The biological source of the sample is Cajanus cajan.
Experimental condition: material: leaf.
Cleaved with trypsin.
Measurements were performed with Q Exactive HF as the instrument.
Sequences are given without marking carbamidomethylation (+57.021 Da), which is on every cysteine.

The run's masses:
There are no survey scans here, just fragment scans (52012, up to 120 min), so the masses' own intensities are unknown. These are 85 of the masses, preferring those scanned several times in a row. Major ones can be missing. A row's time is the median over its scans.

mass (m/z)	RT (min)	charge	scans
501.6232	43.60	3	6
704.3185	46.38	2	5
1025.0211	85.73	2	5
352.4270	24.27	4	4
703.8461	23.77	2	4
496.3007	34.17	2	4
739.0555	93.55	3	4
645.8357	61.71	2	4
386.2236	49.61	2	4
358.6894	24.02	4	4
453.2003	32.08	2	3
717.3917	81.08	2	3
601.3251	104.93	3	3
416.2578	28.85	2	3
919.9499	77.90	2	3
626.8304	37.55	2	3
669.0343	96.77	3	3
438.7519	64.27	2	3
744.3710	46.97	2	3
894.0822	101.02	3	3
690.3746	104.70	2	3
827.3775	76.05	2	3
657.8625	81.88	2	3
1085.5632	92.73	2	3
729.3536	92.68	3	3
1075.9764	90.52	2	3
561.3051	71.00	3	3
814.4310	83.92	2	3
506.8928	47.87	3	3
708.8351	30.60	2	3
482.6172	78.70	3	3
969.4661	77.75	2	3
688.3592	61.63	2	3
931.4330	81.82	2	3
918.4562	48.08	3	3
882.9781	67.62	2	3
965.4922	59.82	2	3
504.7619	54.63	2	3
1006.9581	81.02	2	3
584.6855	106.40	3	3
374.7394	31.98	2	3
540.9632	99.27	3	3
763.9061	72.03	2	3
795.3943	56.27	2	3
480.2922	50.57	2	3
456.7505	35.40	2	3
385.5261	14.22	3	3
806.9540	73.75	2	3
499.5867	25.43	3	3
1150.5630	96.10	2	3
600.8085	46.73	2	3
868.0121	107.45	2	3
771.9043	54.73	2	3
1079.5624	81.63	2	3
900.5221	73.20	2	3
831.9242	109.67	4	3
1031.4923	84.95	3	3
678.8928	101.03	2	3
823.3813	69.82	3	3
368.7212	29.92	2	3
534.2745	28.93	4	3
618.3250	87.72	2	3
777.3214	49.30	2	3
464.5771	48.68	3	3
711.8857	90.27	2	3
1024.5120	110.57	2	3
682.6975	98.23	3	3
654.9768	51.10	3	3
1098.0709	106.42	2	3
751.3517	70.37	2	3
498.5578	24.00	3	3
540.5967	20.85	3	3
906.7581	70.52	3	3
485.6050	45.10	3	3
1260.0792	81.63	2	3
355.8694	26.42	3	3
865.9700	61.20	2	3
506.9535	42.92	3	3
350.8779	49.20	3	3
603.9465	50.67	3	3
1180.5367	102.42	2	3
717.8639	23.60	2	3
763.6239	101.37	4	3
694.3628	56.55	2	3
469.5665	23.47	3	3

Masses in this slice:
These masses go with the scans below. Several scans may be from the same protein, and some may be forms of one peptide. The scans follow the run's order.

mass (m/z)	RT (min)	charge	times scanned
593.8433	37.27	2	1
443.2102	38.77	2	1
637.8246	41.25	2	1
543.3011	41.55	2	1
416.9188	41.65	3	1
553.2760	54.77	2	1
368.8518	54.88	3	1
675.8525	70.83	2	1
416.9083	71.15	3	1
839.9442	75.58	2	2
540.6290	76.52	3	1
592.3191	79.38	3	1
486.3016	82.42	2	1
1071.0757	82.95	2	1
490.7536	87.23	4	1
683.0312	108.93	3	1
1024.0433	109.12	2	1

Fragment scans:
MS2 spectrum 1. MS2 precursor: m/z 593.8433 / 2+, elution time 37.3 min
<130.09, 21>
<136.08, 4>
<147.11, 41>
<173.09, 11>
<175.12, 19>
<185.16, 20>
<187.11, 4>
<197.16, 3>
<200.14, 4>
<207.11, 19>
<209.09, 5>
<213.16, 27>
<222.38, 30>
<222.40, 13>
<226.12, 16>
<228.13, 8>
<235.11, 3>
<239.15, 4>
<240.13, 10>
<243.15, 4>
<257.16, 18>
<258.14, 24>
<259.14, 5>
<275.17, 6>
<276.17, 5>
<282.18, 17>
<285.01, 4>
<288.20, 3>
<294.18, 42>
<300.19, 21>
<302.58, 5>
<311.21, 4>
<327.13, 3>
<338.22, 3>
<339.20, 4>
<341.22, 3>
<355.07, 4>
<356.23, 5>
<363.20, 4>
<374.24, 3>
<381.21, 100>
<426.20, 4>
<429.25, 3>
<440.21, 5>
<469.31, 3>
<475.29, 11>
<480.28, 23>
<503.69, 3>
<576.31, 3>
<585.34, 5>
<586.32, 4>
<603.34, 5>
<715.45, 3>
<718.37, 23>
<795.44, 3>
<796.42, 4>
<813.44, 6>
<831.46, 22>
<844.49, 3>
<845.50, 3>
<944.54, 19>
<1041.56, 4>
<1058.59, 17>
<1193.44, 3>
Suggested sequence: KNLIDQTVQK (very strong)
Protein: Dehydrogenase/reductase SDR family member 4 (KK1_004587, A0A151STZ3)
What each peak is:
mz,ion
130.09,y1-NH3
147.11,y1
226.12,b2-NH3
243.15,b2
257.16,y2-H2O
258.14,y2-NH3
275.17,y2
338.22,b3-H2O
339.20,b3-NH3
341.22,int NLI
356.23,b3
374.24,y3
469.31,b4
475.29,y4
585.34,parent-NH3^2+
586.32,y5-NH3
603.34,y5
718.37,y6
795.44,b7-H2O
796.42,b7-NH3
813.44,b7
831.46,y7
944.54,y8
1041.56,y9-NH3
1058.59,y9

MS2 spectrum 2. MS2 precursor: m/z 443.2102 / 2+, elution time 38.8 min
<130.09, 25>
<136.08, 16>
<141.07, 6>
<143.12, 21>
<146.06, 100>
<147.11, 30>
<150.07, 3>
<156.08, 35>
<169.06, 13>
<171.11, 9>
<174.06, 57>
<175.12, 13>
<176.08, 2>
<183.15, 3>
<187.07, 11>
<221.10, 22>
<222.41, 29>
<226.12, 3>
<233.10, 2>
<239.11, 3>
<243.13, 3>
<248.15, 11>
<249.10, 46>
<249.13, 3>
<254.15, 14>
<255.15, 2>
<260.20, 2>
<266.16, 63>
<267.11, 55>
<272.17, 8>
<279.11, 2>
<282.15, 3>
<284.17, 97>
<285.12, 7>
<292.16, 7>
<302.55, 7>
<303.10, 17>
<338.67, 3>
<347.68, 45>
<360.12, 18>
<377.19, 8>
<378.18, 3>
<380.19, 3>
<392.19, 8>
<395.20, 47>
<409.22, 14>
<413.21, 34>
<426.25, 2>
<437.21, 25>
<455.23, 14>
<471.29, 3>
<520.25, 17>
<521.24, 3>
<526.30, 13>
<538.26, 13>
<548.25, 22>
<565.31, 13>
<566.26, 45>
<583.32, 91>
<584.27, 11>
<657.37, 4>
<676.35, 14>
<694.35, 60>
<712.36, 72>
Suggested sequence: unidentified

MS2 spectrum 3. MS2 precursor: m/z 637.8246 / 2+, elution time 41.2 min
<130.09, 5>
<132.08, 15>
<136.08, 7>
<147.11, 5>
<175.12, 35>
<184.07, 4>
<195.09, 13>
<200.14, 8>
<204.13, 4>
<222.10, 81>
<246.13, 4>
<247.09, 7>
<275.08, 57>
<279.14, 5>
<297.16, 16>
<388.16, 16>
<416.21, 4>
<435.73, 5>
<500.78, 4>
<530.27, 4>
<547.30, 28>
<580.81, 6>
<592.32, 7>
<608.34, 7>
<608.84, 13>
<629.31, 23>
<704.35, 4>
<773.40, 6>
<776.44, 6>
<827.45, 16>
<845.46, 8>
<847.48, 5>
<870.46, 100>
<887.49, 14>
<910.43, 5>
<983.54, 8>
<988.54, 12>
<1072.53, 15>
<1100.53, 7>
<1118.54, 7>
Suggested sequence: NCLPSRPFQR (strong)
Protein: Cell wall hydroxyproline-rich glycoprotein (KK1_028945, A0A151S3H6)
What each peak is:
mz,ion
175.12,y1
247.09,a2
275.08,b2
388.16,b3
435.73,y7-NH3^2+
500.78,y8^2+
530.27,y4-NH3
547.30,y4
580.81,y9^2+
629.31,parent-NH3^2+
773.40,y6-NH3
870.46,y7-NH3
887.49,y7
983.54,y8-NH3
1072.53,a9
1100.53,b9

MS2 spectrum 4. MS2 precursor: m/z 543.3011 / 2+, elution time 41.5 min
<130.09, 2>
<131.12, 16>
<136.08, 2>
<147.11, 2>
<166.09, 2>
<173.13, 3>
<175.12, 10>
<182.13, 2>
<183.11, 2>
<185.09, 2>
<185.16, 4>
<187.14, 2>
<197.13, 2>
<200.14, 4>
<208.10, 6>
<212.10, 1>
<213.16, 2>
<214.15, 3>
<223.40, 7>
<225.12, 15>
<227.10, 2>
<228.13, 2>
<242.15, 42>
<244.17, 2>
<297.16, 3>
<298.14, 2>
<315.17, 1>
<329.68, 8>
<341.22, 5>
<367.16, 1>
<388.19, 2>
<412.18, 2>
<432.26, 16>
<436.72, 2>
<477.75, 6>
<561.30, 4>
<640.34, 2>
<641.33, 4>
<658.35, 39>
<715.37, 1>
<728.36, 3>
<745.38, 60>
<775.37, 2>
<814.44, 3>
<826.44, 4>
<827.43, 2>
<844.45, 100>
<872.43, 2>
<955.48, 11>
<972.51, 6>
Suggested sequence: IQVSPEGTVR (very strong)
Protein: Citrate synthase (KK1_030676, A0A151RYN3)
What each peak is:
mz,ion
175.12,y1
185.09,int SP
200.14,int QV-CO
214.15,a2
225.12,b2-NH3
227.10,int PE
228.13,int QV
242.15,b2
297.16,int QVS-H2O
315.17,int QVS
329.68,y6^2+
341.22,b3
432.26,y4
477.75,y9-H2O^2+
561.30,y5
640.34,y6-H2O
641.33,y6-NH3
658.35,y6
728.36,y7-NH3
745.38,y7
826.44,y8-H2O
844.45,y8
955.48,y9-NH3
972.51,y9

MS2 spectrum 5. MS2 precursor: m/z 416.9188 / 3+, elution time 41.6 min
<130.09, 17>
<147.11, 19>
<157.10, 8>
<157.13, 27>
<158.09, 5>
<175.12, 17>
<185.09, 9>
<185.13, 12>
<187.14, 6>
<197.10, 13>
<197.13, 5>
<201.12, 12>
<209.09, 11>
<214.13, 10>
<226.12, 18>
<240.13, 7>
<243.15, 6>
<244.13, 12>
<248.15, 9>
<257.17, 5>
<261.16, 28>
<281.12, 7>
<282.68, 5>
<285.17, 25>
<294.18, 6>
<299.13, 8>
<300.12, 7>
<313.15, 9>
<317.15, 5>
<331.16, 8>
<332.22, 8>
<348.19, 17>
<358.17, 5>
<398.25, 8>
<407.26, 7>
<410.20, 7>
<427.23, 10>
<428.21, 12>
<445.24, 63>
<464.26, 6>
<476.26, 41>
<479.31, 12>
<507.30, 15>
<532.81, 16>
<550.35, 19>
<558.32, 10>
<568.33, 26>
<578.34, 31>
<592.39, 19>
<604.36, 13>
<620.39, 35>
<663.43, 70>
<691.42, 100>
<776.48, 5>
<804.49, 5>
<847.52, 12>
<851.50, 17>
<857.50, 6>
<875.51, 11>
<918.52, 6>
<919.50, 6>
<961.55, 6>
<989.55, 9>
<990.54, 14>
Suggested sequence: LAGRPPVLPSNK (very strong)
Protein: Citrate synthase (KK1_030676, A0A151RYN3)
What each peak is:
mz,ion
130.09,y1-NH3
147.11,y1
157.10,int PS-CO
157.13,a2
185.09,int PS
185.13,b2
197.13,int PV
214.13,int GR
243.15,y2-H2O
244.13,y2-NH3
248.15,b5^2+
261.16,y2
281.12,int PSN-H2O
285.17,int AGR
294.18,int PPV
299.13,int PSN
331.16,y3-NH3
348.19,y3
398.25,b4
407.26,int PPVL
427.23,y4-H2O
428.21,y4-NH3
445.24,y4
532.81,y10^2+
558.32,y5
568.33,y11^2+
663.43,a7
691.42,b7
851.50,y8

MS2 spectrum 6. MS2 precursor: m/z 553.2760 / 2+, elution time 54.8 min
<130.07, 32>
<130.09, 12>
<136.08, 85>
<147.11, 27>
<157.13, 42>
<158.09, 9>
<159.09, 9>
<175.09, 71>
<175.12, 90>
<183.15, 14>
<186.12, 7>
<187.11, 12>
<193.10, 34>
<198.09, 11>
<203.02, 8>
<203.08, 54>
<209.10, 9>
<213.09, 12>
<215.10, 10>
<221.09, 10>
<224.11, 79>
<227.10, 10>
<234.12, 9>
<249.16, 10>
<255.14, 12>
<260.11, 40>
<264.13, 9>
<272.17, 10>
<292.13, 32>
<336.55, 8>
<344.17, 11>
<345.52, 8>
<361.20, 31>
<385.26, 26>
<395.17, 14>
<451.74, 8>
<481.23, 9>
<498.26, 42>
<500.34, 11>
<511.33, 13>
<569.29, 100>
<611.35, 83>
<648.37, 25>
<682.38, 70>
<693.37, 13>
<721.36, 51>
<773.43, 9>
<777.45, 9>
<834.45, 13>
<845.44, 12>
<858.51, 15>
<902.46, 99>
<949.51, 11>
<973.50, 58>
Suggested sequence: MAGYLAHWR picked at isotope +1 (very strong)
Protein: Citrate synthase (KK1_030676, A0A151RYN3)
What each peak is:
mz,ion
136.08,immonium Y
158.09,y1-NH3
159.09,immonium W
175.09,a2
175.12,y1
193.10,int GY-CO
203.08,b2
209.10,int AH
221.09,int GY
260.11,b3
292.13,int AGY
344.17,y2-NH3
361.20,y2
451.74,y7^2+
481.23,y3-NH3
498.26,y3
569.29,y4
682.38,y5
845.44,y6
902.46,y7
973.50,y8

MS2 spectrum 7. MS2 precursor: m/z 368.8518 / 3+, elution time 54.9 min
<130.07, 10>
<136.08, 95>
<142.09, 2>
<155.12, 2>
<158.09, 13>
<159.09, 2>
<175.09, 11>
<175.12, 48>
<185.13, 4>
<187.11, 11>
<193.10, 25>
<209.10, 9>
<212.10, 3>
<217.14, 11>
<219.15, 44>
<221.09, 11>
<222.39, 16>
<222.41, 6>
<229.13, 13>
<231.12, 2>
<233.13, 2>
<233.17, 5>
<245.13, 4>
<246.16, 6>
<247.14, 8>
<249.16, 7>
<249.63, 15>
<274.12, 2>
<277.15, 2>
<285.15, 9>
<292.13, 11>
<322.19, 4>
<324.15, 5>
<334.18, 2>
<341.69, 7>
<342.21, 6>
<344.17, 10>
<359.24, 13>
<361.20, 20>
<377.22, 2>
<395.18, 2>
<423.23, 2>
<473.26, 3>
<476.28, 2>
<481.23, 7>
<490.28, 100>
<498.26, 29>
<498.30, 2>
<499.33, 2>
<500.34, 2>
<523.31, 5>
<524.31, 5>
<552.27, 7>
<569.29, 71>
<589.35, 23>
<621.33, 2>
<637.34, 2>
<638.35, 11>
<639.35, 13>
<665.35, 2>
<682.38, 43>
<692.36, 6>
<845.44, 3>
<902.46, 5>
Suggested sequence: MAGYLAHWR (very strong)
Protein: Citrate synthase (KK1_030676, A0A151RYN3)
What each peak is:
mz,ion
136.08,immonium Y
158.09,y1-NH3
159.09,immonium W
175.09,a2
175.12,y1
185.13,int LA
193.10,int GY-CO
209.10,int AH
221.09,int GY
249.16,int YL-CO
249.63,y3^2+
277.15,int YL
285.15,y4^2+
292.13,int AGY
322.19,int LAH
324.15,int HW
334.18,int GYL
341.69,y5^2+
344.17,y2-NH3
361.20,y2
395.18,int AHW
423.23,y6^2+
481.23,y3-NH3
498.26,y3
552.27,y4-NH3
569.29,y4
665.35,y5-NH3
682.38,y5
845.44,y6
902.46,y7

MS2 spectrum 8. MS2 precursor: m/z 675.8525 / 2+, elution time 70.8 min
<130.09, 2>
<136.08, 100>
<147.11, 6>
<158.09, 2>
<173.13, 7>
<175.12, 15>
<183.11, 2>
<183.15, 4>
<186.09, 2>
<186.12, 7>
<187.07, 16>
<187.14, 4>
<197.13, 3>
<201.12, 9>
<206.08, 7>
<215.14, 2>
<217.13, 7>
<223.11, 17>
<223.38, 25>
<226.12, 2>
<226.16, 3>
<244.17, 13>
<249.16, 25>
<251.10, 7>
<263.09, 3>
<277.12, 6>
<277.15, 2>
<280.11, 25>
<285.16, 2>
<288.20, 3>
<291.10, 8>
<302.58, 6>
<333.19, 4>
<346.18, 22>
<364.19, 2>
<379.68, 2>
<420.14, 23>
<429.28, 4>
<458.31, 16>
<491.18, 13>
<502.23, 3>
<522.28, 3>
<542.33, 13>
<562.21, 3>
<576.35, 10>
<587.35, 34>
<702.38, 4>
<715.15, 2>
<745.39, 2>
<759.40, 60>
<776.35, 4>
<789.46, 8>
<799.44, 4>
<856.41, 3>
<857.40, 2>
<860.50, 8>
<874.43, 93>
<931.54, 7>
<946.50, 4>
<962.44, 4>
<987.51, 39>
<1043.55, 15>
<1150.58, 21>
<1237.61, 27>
Suggested sequence: ISYIDGDEGILR (strong)
Protein: Citrate synthase (KK1_030676, A0A151RYN3)
What each peak is:
mz,ion
136.08,immonium Y
158.09,y1-NH3
173.13,a2
175.12,y1
183.11,b2-H2O
187.07,int EG
201.12,b2
223.11,int SY-CO
249.16,int YI-CO
251.10,int SY
277.15,int YI
288.20,y2
346.18,b3-H2O
364.19,b3
458.31,y4
587.35,y5
702.38,y6
759.40,y7
856.41,y8-H2O
857.40,y8-NH3
874.43,y8
987.51,y9
1150.58,y10
1237.61,y11

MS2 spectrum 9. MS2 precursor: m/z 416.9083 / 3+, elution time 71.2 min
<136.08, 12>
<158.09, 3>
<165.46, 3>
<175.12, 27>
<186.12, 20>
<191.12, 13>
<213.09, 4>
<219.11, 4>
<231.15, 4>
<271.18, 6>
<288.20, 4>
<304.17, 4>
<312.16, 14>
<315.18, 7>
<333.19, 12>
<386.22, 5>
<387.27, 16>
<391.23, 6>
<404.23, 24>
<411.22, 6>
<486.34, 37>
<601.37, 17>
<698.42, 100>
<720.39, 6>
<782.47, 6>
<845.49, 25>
Suggested sequence: FAGKFPDVVLR (very strong)
Protein: Cell wall hydroxyproline-rich glycoprotein (KK1_028945, A0A151S3H6)
What each peak is:
mz,ion
158.09,y1-NH3
175.12,y1
186.12,int GK
191.12,a2
213.09,int PD
219.11,b2
271.18,y2-NH3
288.20,y2
312.16,int PDV
333.19,int GKF
386.22,b4-H2O
387.27,y3
404.23,b4
411.22,int PDVV
486.34,y4
601.37,y5
698.42,y6
845.49,y7

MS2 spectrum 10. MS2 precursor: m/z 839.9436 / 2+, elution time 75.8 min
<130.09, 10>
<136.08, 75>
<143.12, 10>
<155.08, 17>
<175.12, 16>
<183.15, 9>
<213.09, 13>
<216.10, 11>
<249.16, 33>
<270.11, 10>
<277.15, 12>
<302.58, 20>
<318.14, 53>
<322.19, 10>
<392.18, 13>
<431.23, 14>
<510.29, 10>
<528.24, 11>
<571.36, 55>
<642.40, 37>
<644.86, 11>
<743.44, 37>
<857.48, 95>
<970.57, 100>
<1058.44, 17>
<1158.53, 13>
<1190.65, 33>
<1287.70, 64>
Suggested sequence: LYDPGYLNTAPVISR (very strong)
Protein: Citrate synthase (KK1_030676, A0A151RYN3)
What each peak is:
mz,ion
136.08,immonium Y
155.08,int PG
175.12,y1
213.09,int DP
216.10,int NT
249.16,a2
270.11,int DPG
277.15,b2
318.14,int PGY
392.18,b3
431.23,int PGYL
528.24,b5-H2O
571.36,y5
642.40,y6
743.44,y7
857.48,y8
970.57,y9
1190.65,y11
1287.70,y12

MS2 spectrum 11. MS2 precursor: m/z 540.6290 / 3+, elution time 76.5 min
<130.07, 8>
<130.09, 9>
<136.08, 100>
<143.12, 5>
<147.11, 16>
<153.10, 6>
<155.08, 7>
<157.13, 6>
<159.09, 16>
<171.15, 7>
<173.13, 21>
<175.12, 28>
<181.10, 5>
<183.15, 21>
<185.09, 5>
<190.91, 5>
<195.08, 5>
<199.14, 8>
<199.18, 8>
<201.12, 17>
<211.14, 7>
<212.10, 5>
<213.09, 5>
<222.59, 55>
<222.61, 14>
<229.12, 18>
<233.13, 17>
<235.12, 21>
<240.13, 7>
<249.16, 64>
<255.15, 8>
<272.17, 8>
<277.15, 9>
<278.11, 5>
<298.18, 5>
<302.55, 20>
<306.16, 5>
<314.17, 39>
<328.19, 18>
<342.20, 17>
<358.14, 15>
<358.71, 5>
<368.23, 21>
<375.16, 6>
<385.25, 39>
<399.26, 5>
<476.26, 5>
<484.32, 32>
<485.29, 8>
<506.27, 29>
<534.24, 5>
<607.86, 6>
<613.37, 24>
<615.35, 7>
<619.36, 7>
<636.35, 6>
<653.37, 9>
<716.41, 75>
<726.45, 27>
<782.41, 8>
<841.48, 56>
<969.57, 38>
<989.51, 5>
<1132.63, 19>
Suggested sequence: LYNPYKDLEVPIR (very strong)
Protein: Uncharacterized protein (KK1_013812, A0A151SUD6)
What each peak is:
mz,ion
136.08,immonium Y
175.12,y1
183.15,int PI-CO
201.12,int DL-CO
211.14,int PI
212.10,int NP
229.12,int DL
249.16,a2
277.15,b2
278.11,int YN
342.20,int LEV
368.23,y3-NH3
375.16,int YNP
385.25,y3
484.32,y4
485.29,y8^2+
613.37,y5
615.35,y10^2+
726.45,y6
841.48,y7
969.57,y8
989.51,b8-H2O
1132.63,y9

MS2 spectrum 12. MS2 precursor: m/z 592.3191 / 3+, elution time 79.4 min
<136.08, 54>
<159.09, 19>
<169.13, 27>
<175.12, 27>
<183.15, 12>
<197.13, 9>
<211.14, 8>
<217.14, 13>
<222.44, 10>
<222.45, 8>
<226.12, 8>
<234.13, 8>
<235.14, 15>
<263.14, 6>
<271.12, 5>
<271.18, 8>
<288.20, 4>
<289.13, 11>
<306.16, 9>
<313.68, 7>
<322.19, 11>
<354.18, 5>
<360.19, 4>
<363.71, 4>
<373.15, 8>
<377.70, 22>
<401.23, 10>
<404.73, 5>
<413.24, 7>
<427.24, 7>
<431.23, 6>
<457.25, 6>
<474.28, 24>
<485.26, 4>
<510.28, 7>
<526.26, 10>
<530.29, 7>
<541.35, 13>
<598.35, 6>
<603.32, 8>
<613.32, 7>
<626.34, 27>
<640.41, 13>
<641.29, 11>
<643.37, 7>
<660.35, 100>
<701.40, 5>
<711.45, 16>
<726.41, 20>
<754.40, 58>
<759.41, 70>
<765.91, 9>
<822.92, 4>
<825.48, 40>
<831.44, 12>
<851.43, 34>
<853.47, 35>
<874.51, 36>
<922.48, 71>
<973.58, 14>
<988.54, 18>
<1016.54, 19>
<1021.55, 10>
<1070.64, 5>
Suggested sequence: IMRPQQVYVGEWLR (very strong)
Protein: Citrate synthase (KK1_030676, A0A151RYN3)
What each peak is:
mz,ion
136.08,immonium Y
159.09,immonium W
175.12,y1
217.14,a2
226.12,int PQ
235.14,int VY-CO
263.14,int VY
271.18,y2-NH3
288.20,y2
313.68,b5^2+
354.18,int PQQ
373.15,int GEW
377.70,b6^2+
401.23,b3
427.24,b7^2+
457.25,y3-NH3
474.28,y3
510.28,int RPQQ
598.35,a5
603.32,y4
626.34,b5
660.35,y5
726.41,a6
754.40,b6
759.41,y6
765.91,y12^2+
822.92,y13-NH3^2+
825.48,a7
831.44,y13^2+
853.47,b7
922.48,y7
988.54,a8
1016.54,b8
1021.55,y8
Probable co-eluting peptide: IPVYAVGPLVR (2+), giving b2 211.14, y5 541.35, y6 640.41, y7 711.45, y8 874.51, y9 973.58, y10 1070.64

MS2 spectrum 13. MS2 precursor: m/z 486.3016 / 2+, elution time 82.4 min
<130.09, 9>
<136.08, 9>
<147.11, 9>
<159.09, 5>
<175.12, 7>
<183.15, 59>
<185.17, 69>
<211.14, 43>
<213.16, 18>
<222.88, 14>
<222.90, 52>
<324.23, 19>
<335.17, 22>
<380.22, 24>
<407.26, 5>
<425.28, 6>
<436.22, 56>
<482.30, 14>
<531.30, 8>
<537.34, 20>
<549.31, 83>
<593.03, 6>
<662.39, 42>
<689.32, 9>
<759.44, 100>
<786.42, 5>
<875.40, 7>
Suggested sequence: VLPLLTGMK (very strong)
Protein: Cytochrome P450 71D10 (KK1_024121, A0A151TL69)
What each peak is:
mz,ion
130.09,y1-NH3
147.11,y1
183.15,int LP-CO
185.17,a2
211.14,int LP
213.16,b2
324.23,int LPL
335.17,y3
380.22,y7^2+
425.28,int PLLT
436.22,y4
482.30,int PLLTG
531.30,y5-H2O
549.31,y5
662.39,y6
759.44,y7

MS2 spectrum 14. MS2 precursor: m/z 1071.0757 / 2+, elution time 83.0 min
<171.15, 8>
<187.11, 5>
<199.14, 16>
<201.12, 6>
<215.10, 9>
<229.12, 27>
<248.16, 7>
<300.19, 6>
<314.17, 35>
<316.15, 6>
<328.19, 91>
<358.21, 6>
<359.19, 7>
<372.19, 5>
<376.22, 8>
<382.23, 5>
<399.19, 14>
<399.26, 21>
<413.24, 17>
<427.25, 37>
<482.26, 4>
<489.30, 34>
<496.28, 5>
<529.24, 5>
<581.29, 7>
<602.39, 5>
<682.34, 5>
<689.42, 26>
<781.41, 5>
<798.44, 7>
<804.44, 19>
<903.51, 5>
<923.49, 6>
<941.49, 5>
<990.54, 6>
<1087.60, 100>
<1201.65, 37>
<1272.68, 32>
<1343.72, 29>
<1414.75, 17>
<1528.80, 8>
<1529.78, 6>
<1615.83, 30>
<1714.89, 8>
Suggested sequence: IDVVVSNAAANPSVDSILQTK (very strong)
Protein: Dehydrogenase/reductase SDR family member 4 (KK1_004587, A0A151STZ3)
What each peak is:
mz,ion
171.15,int VV-CO
187.11,int VS
199.14,int VV
201.12,a2
215.10,int DV
229.12,b2
248.16,y2
300.19,a3
314.17,int DVV
316.15,int DSI
328.19,b3
358.21,y3-H2O
359.19,y3-NH3
372.19,int VSNA
376.22,y3
399.19,int PSVD
399.26,a4
413.24,int DVVV
427.25,b4
489.30,y4
602.39,y5
689.42,y6
781.41,b8-NH3
798.44,b8
804.44,y7
903.51,y8
923.49,b10-NH3
990.54,y9
1087.60,y10
1201.65,y11
1272.68,y12
1343.72,y13
1414.75,y14
1528.80,y15
1615.83,y16
1714.89,y17

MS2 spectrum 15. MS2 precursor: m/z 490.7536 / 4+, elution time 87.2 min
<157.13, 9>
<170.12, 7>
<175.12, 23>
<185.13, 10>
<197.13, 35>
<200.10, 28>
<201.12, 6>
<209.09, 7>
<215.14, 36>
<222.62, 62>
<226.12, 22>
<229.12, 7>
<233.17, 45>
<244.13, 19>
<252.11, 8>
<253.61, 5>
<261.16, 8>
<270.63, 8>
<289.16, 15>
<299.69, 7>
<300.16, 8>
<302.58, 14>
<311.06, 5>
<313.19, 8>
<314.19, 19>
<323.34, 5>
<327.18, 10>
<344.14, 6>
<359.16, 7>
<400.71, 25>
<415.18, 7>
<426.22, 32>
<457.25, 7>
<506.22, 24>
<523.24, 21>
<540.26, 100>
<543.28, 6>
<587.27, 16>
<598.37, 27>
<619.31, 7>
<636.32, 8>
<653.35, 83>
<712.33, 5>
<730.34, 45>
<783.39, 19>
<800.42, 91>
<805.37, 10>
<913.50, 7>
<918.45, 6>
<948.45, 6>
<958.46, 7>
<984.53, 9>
Suggested sequence: ELFDKDLDAIFINHNR (very strong)
Protein: Cell wall hydroxyproline-rich glycoprotein (KK1_028945, A0A151S3H6)
What each peak is:
mz,ion
157.13,int AI-CO
175.12,y1
185.13,int AI
201.12,int DL-CO
215.14,a2
229.12,int DL
233.17,int LF-CO
244.13,int DK
252.11,int NH
261.16,int LF
270.63,y4^2+
289.16,y2
300.16,int LDA
327.18,y5^2+
344.14,int DLD
359.16,int DKD
400.71,y6^2+
426.22,y3
457.25,y7^2+
506.22,int FDKD
523.24,y4-NH3
540.26,y4
636.32,y5-NH3
653.35,y5
730.34,b6-H2O
783.39,y6-NH3
800.42,y6
913.50,y7
958.46,b8-H2O
984.53,y8

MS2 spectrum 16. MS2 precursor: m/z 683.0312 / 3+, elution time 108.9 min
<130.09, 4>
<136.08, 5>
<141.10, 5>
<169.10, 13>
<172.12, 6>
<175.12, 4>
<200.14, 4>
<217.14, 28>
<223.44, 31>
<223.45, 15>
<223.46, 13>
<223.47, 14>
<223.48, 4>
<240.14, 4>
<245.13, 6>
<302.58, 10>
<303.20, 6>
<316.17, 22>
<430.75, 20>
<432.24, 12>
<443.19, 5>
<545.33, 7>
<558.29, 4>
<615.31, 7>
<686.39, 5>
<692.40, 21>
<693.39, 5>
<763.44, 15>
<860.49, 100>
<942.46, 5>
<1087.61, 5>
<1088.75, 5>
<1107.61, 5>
Suggested sequence: MLSEIGTVENIPAFIEGVK (strong)
Protein: Citrate synthase (KK1_030676, A0A151RYN3)
What each peak is:
mz,ion
130.09,y1-NH3
141.10,int PA-CO
169.10,int PA
217.14,a2
245.13,b2
303.20,y3
316.17,int PAF
430.75,y8^2+
432.24,y4
443.19,b4-H2O
545.33,y5
558.29,int PAFIE
615.31,int PAFIEG
692.40,y6
763.44,y7
860.49,y8
942.46,b9-H2O
1087.61,y10

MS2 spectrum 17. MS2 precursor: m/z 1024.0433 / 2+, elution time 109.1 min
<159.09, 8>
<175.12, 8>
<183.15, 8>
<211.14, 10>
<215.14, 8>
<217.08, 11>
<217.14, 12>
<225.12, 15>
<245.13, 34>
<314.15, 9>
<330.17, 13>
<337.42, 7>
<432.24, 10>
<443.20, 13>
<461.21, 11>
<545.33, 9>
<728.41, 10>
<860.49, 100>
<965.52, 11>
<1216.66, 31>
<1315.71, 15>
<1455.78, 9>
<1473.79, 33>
The same neutral mass as scan 16, in a different charge state and at about the same time. Shared peaks include that scan's b2, y4, y5 and y8.
Suggested sequence: MLSEIGTVENIPAFIEGVK (strong)
Protein: Citrate synthase (KK1_030676, A0A151RYN3)
What each peak is:
mz,ion
183.15,int IP-CO
211.14,int IP
217.08,int SE
217.14,a2
245.13,b2
314.15,b3-H2O
330.17,int LSE
432.24,y4
443.20,b4-H2O
461.21,b4
545.33,y5
860.49,y8
1216.66,y11
1315.71,y12
1455.78,y14-H2O
1473.79,y14

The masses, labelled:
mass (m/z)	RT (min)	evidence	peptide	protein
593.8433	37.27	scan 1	KNLIDQTVQK	Dehydrogenase/reductase SDR family member 4 (A0A151STZ3)
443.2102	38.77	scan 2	unlabelled	-
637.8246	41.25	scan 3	NCLPSRPFQR	Cell wall hydroxyproline-rich glycoprotein (A0A151S3H6)
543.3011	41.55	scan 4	IQVSPEGTVR	Citrate synthase (A0A151RYN3)
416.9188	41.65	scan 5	LAGRPPVLPSNK	Citrate synthase (A0A151RYN3)
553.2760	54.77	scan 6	MAGYLAHWR picked at isotope +1	Citrate synthase (A0A151RYN3)
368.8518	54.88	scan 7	MAGYLAHWR	Citrate synthase (A0A151RYN3)
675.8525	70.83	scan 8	ISYIDGDEGILR	Citrate synthase (A0A151RYN3)
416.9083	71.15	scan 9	FAGKFPDVVLR	Cell wall hydroxyproline-rich glycoprotein (A0A151S3H6)
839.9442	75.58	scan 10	LYDPGYLNTAPVISR	Citrate synthase (A0A151RYN3)
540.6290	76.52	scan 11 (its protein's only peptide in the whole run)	LYNPYKDLEVPIR	Uncharacterized protein (A0A151SUD6) (rests on one peptide)
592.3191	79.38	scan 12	IMRPQQVYVGEWLR	Citrate synthase (A0A151RYN3)
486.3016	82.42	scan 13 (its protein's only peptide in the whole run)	VLPLLTGMK	Cytochrome P450 71D10 (A0A151TL69) (rests on one peptide)
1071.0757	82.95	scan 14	IDVVVSNAAANPSVDSILQTK	Dehydrogenase/reductase SDR family member 4 (A0A151STZ3)
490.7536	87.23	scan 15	ELFDKDLDAIFINHNR	Cell wall hydroxyproline-rich glycoprotein (A0A151S3H6)
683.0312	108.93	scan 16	MLSEIGTVENIPAFIEGVK	Citrate synthase (A0A151RYN3)
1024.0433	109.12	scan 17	MLSEIGTVENIPAFIEGVK	Citrate synthase (A0A151RYN3)

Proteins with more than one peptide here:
- Scans 1 and 14: 2 peptides of Dehydrogenase/reductase SDR family member 4 (KK1_004587, A0A151STZ3). These scans cover residues 74-83 and 87-107 of its 249 residues.
- Scans 3, 9 and 15: 3 peptides of Cell wall hydroxyproline-rich glycoprotein (KK1_028945, A0A151S3H6). These scans cover residues 187-197, 218-233 and 371-380 of its 702 residues.
- Scans 4, 5, 6, 7, 8, 10, 12, 16 and 17: 7 peptides of Citrate synthase (KK1_030676, A0A151RYN3). These scans cover residues 65-74, 92-118, 237-248, 332-350, 443-451 and 461-474 of its 509 residues.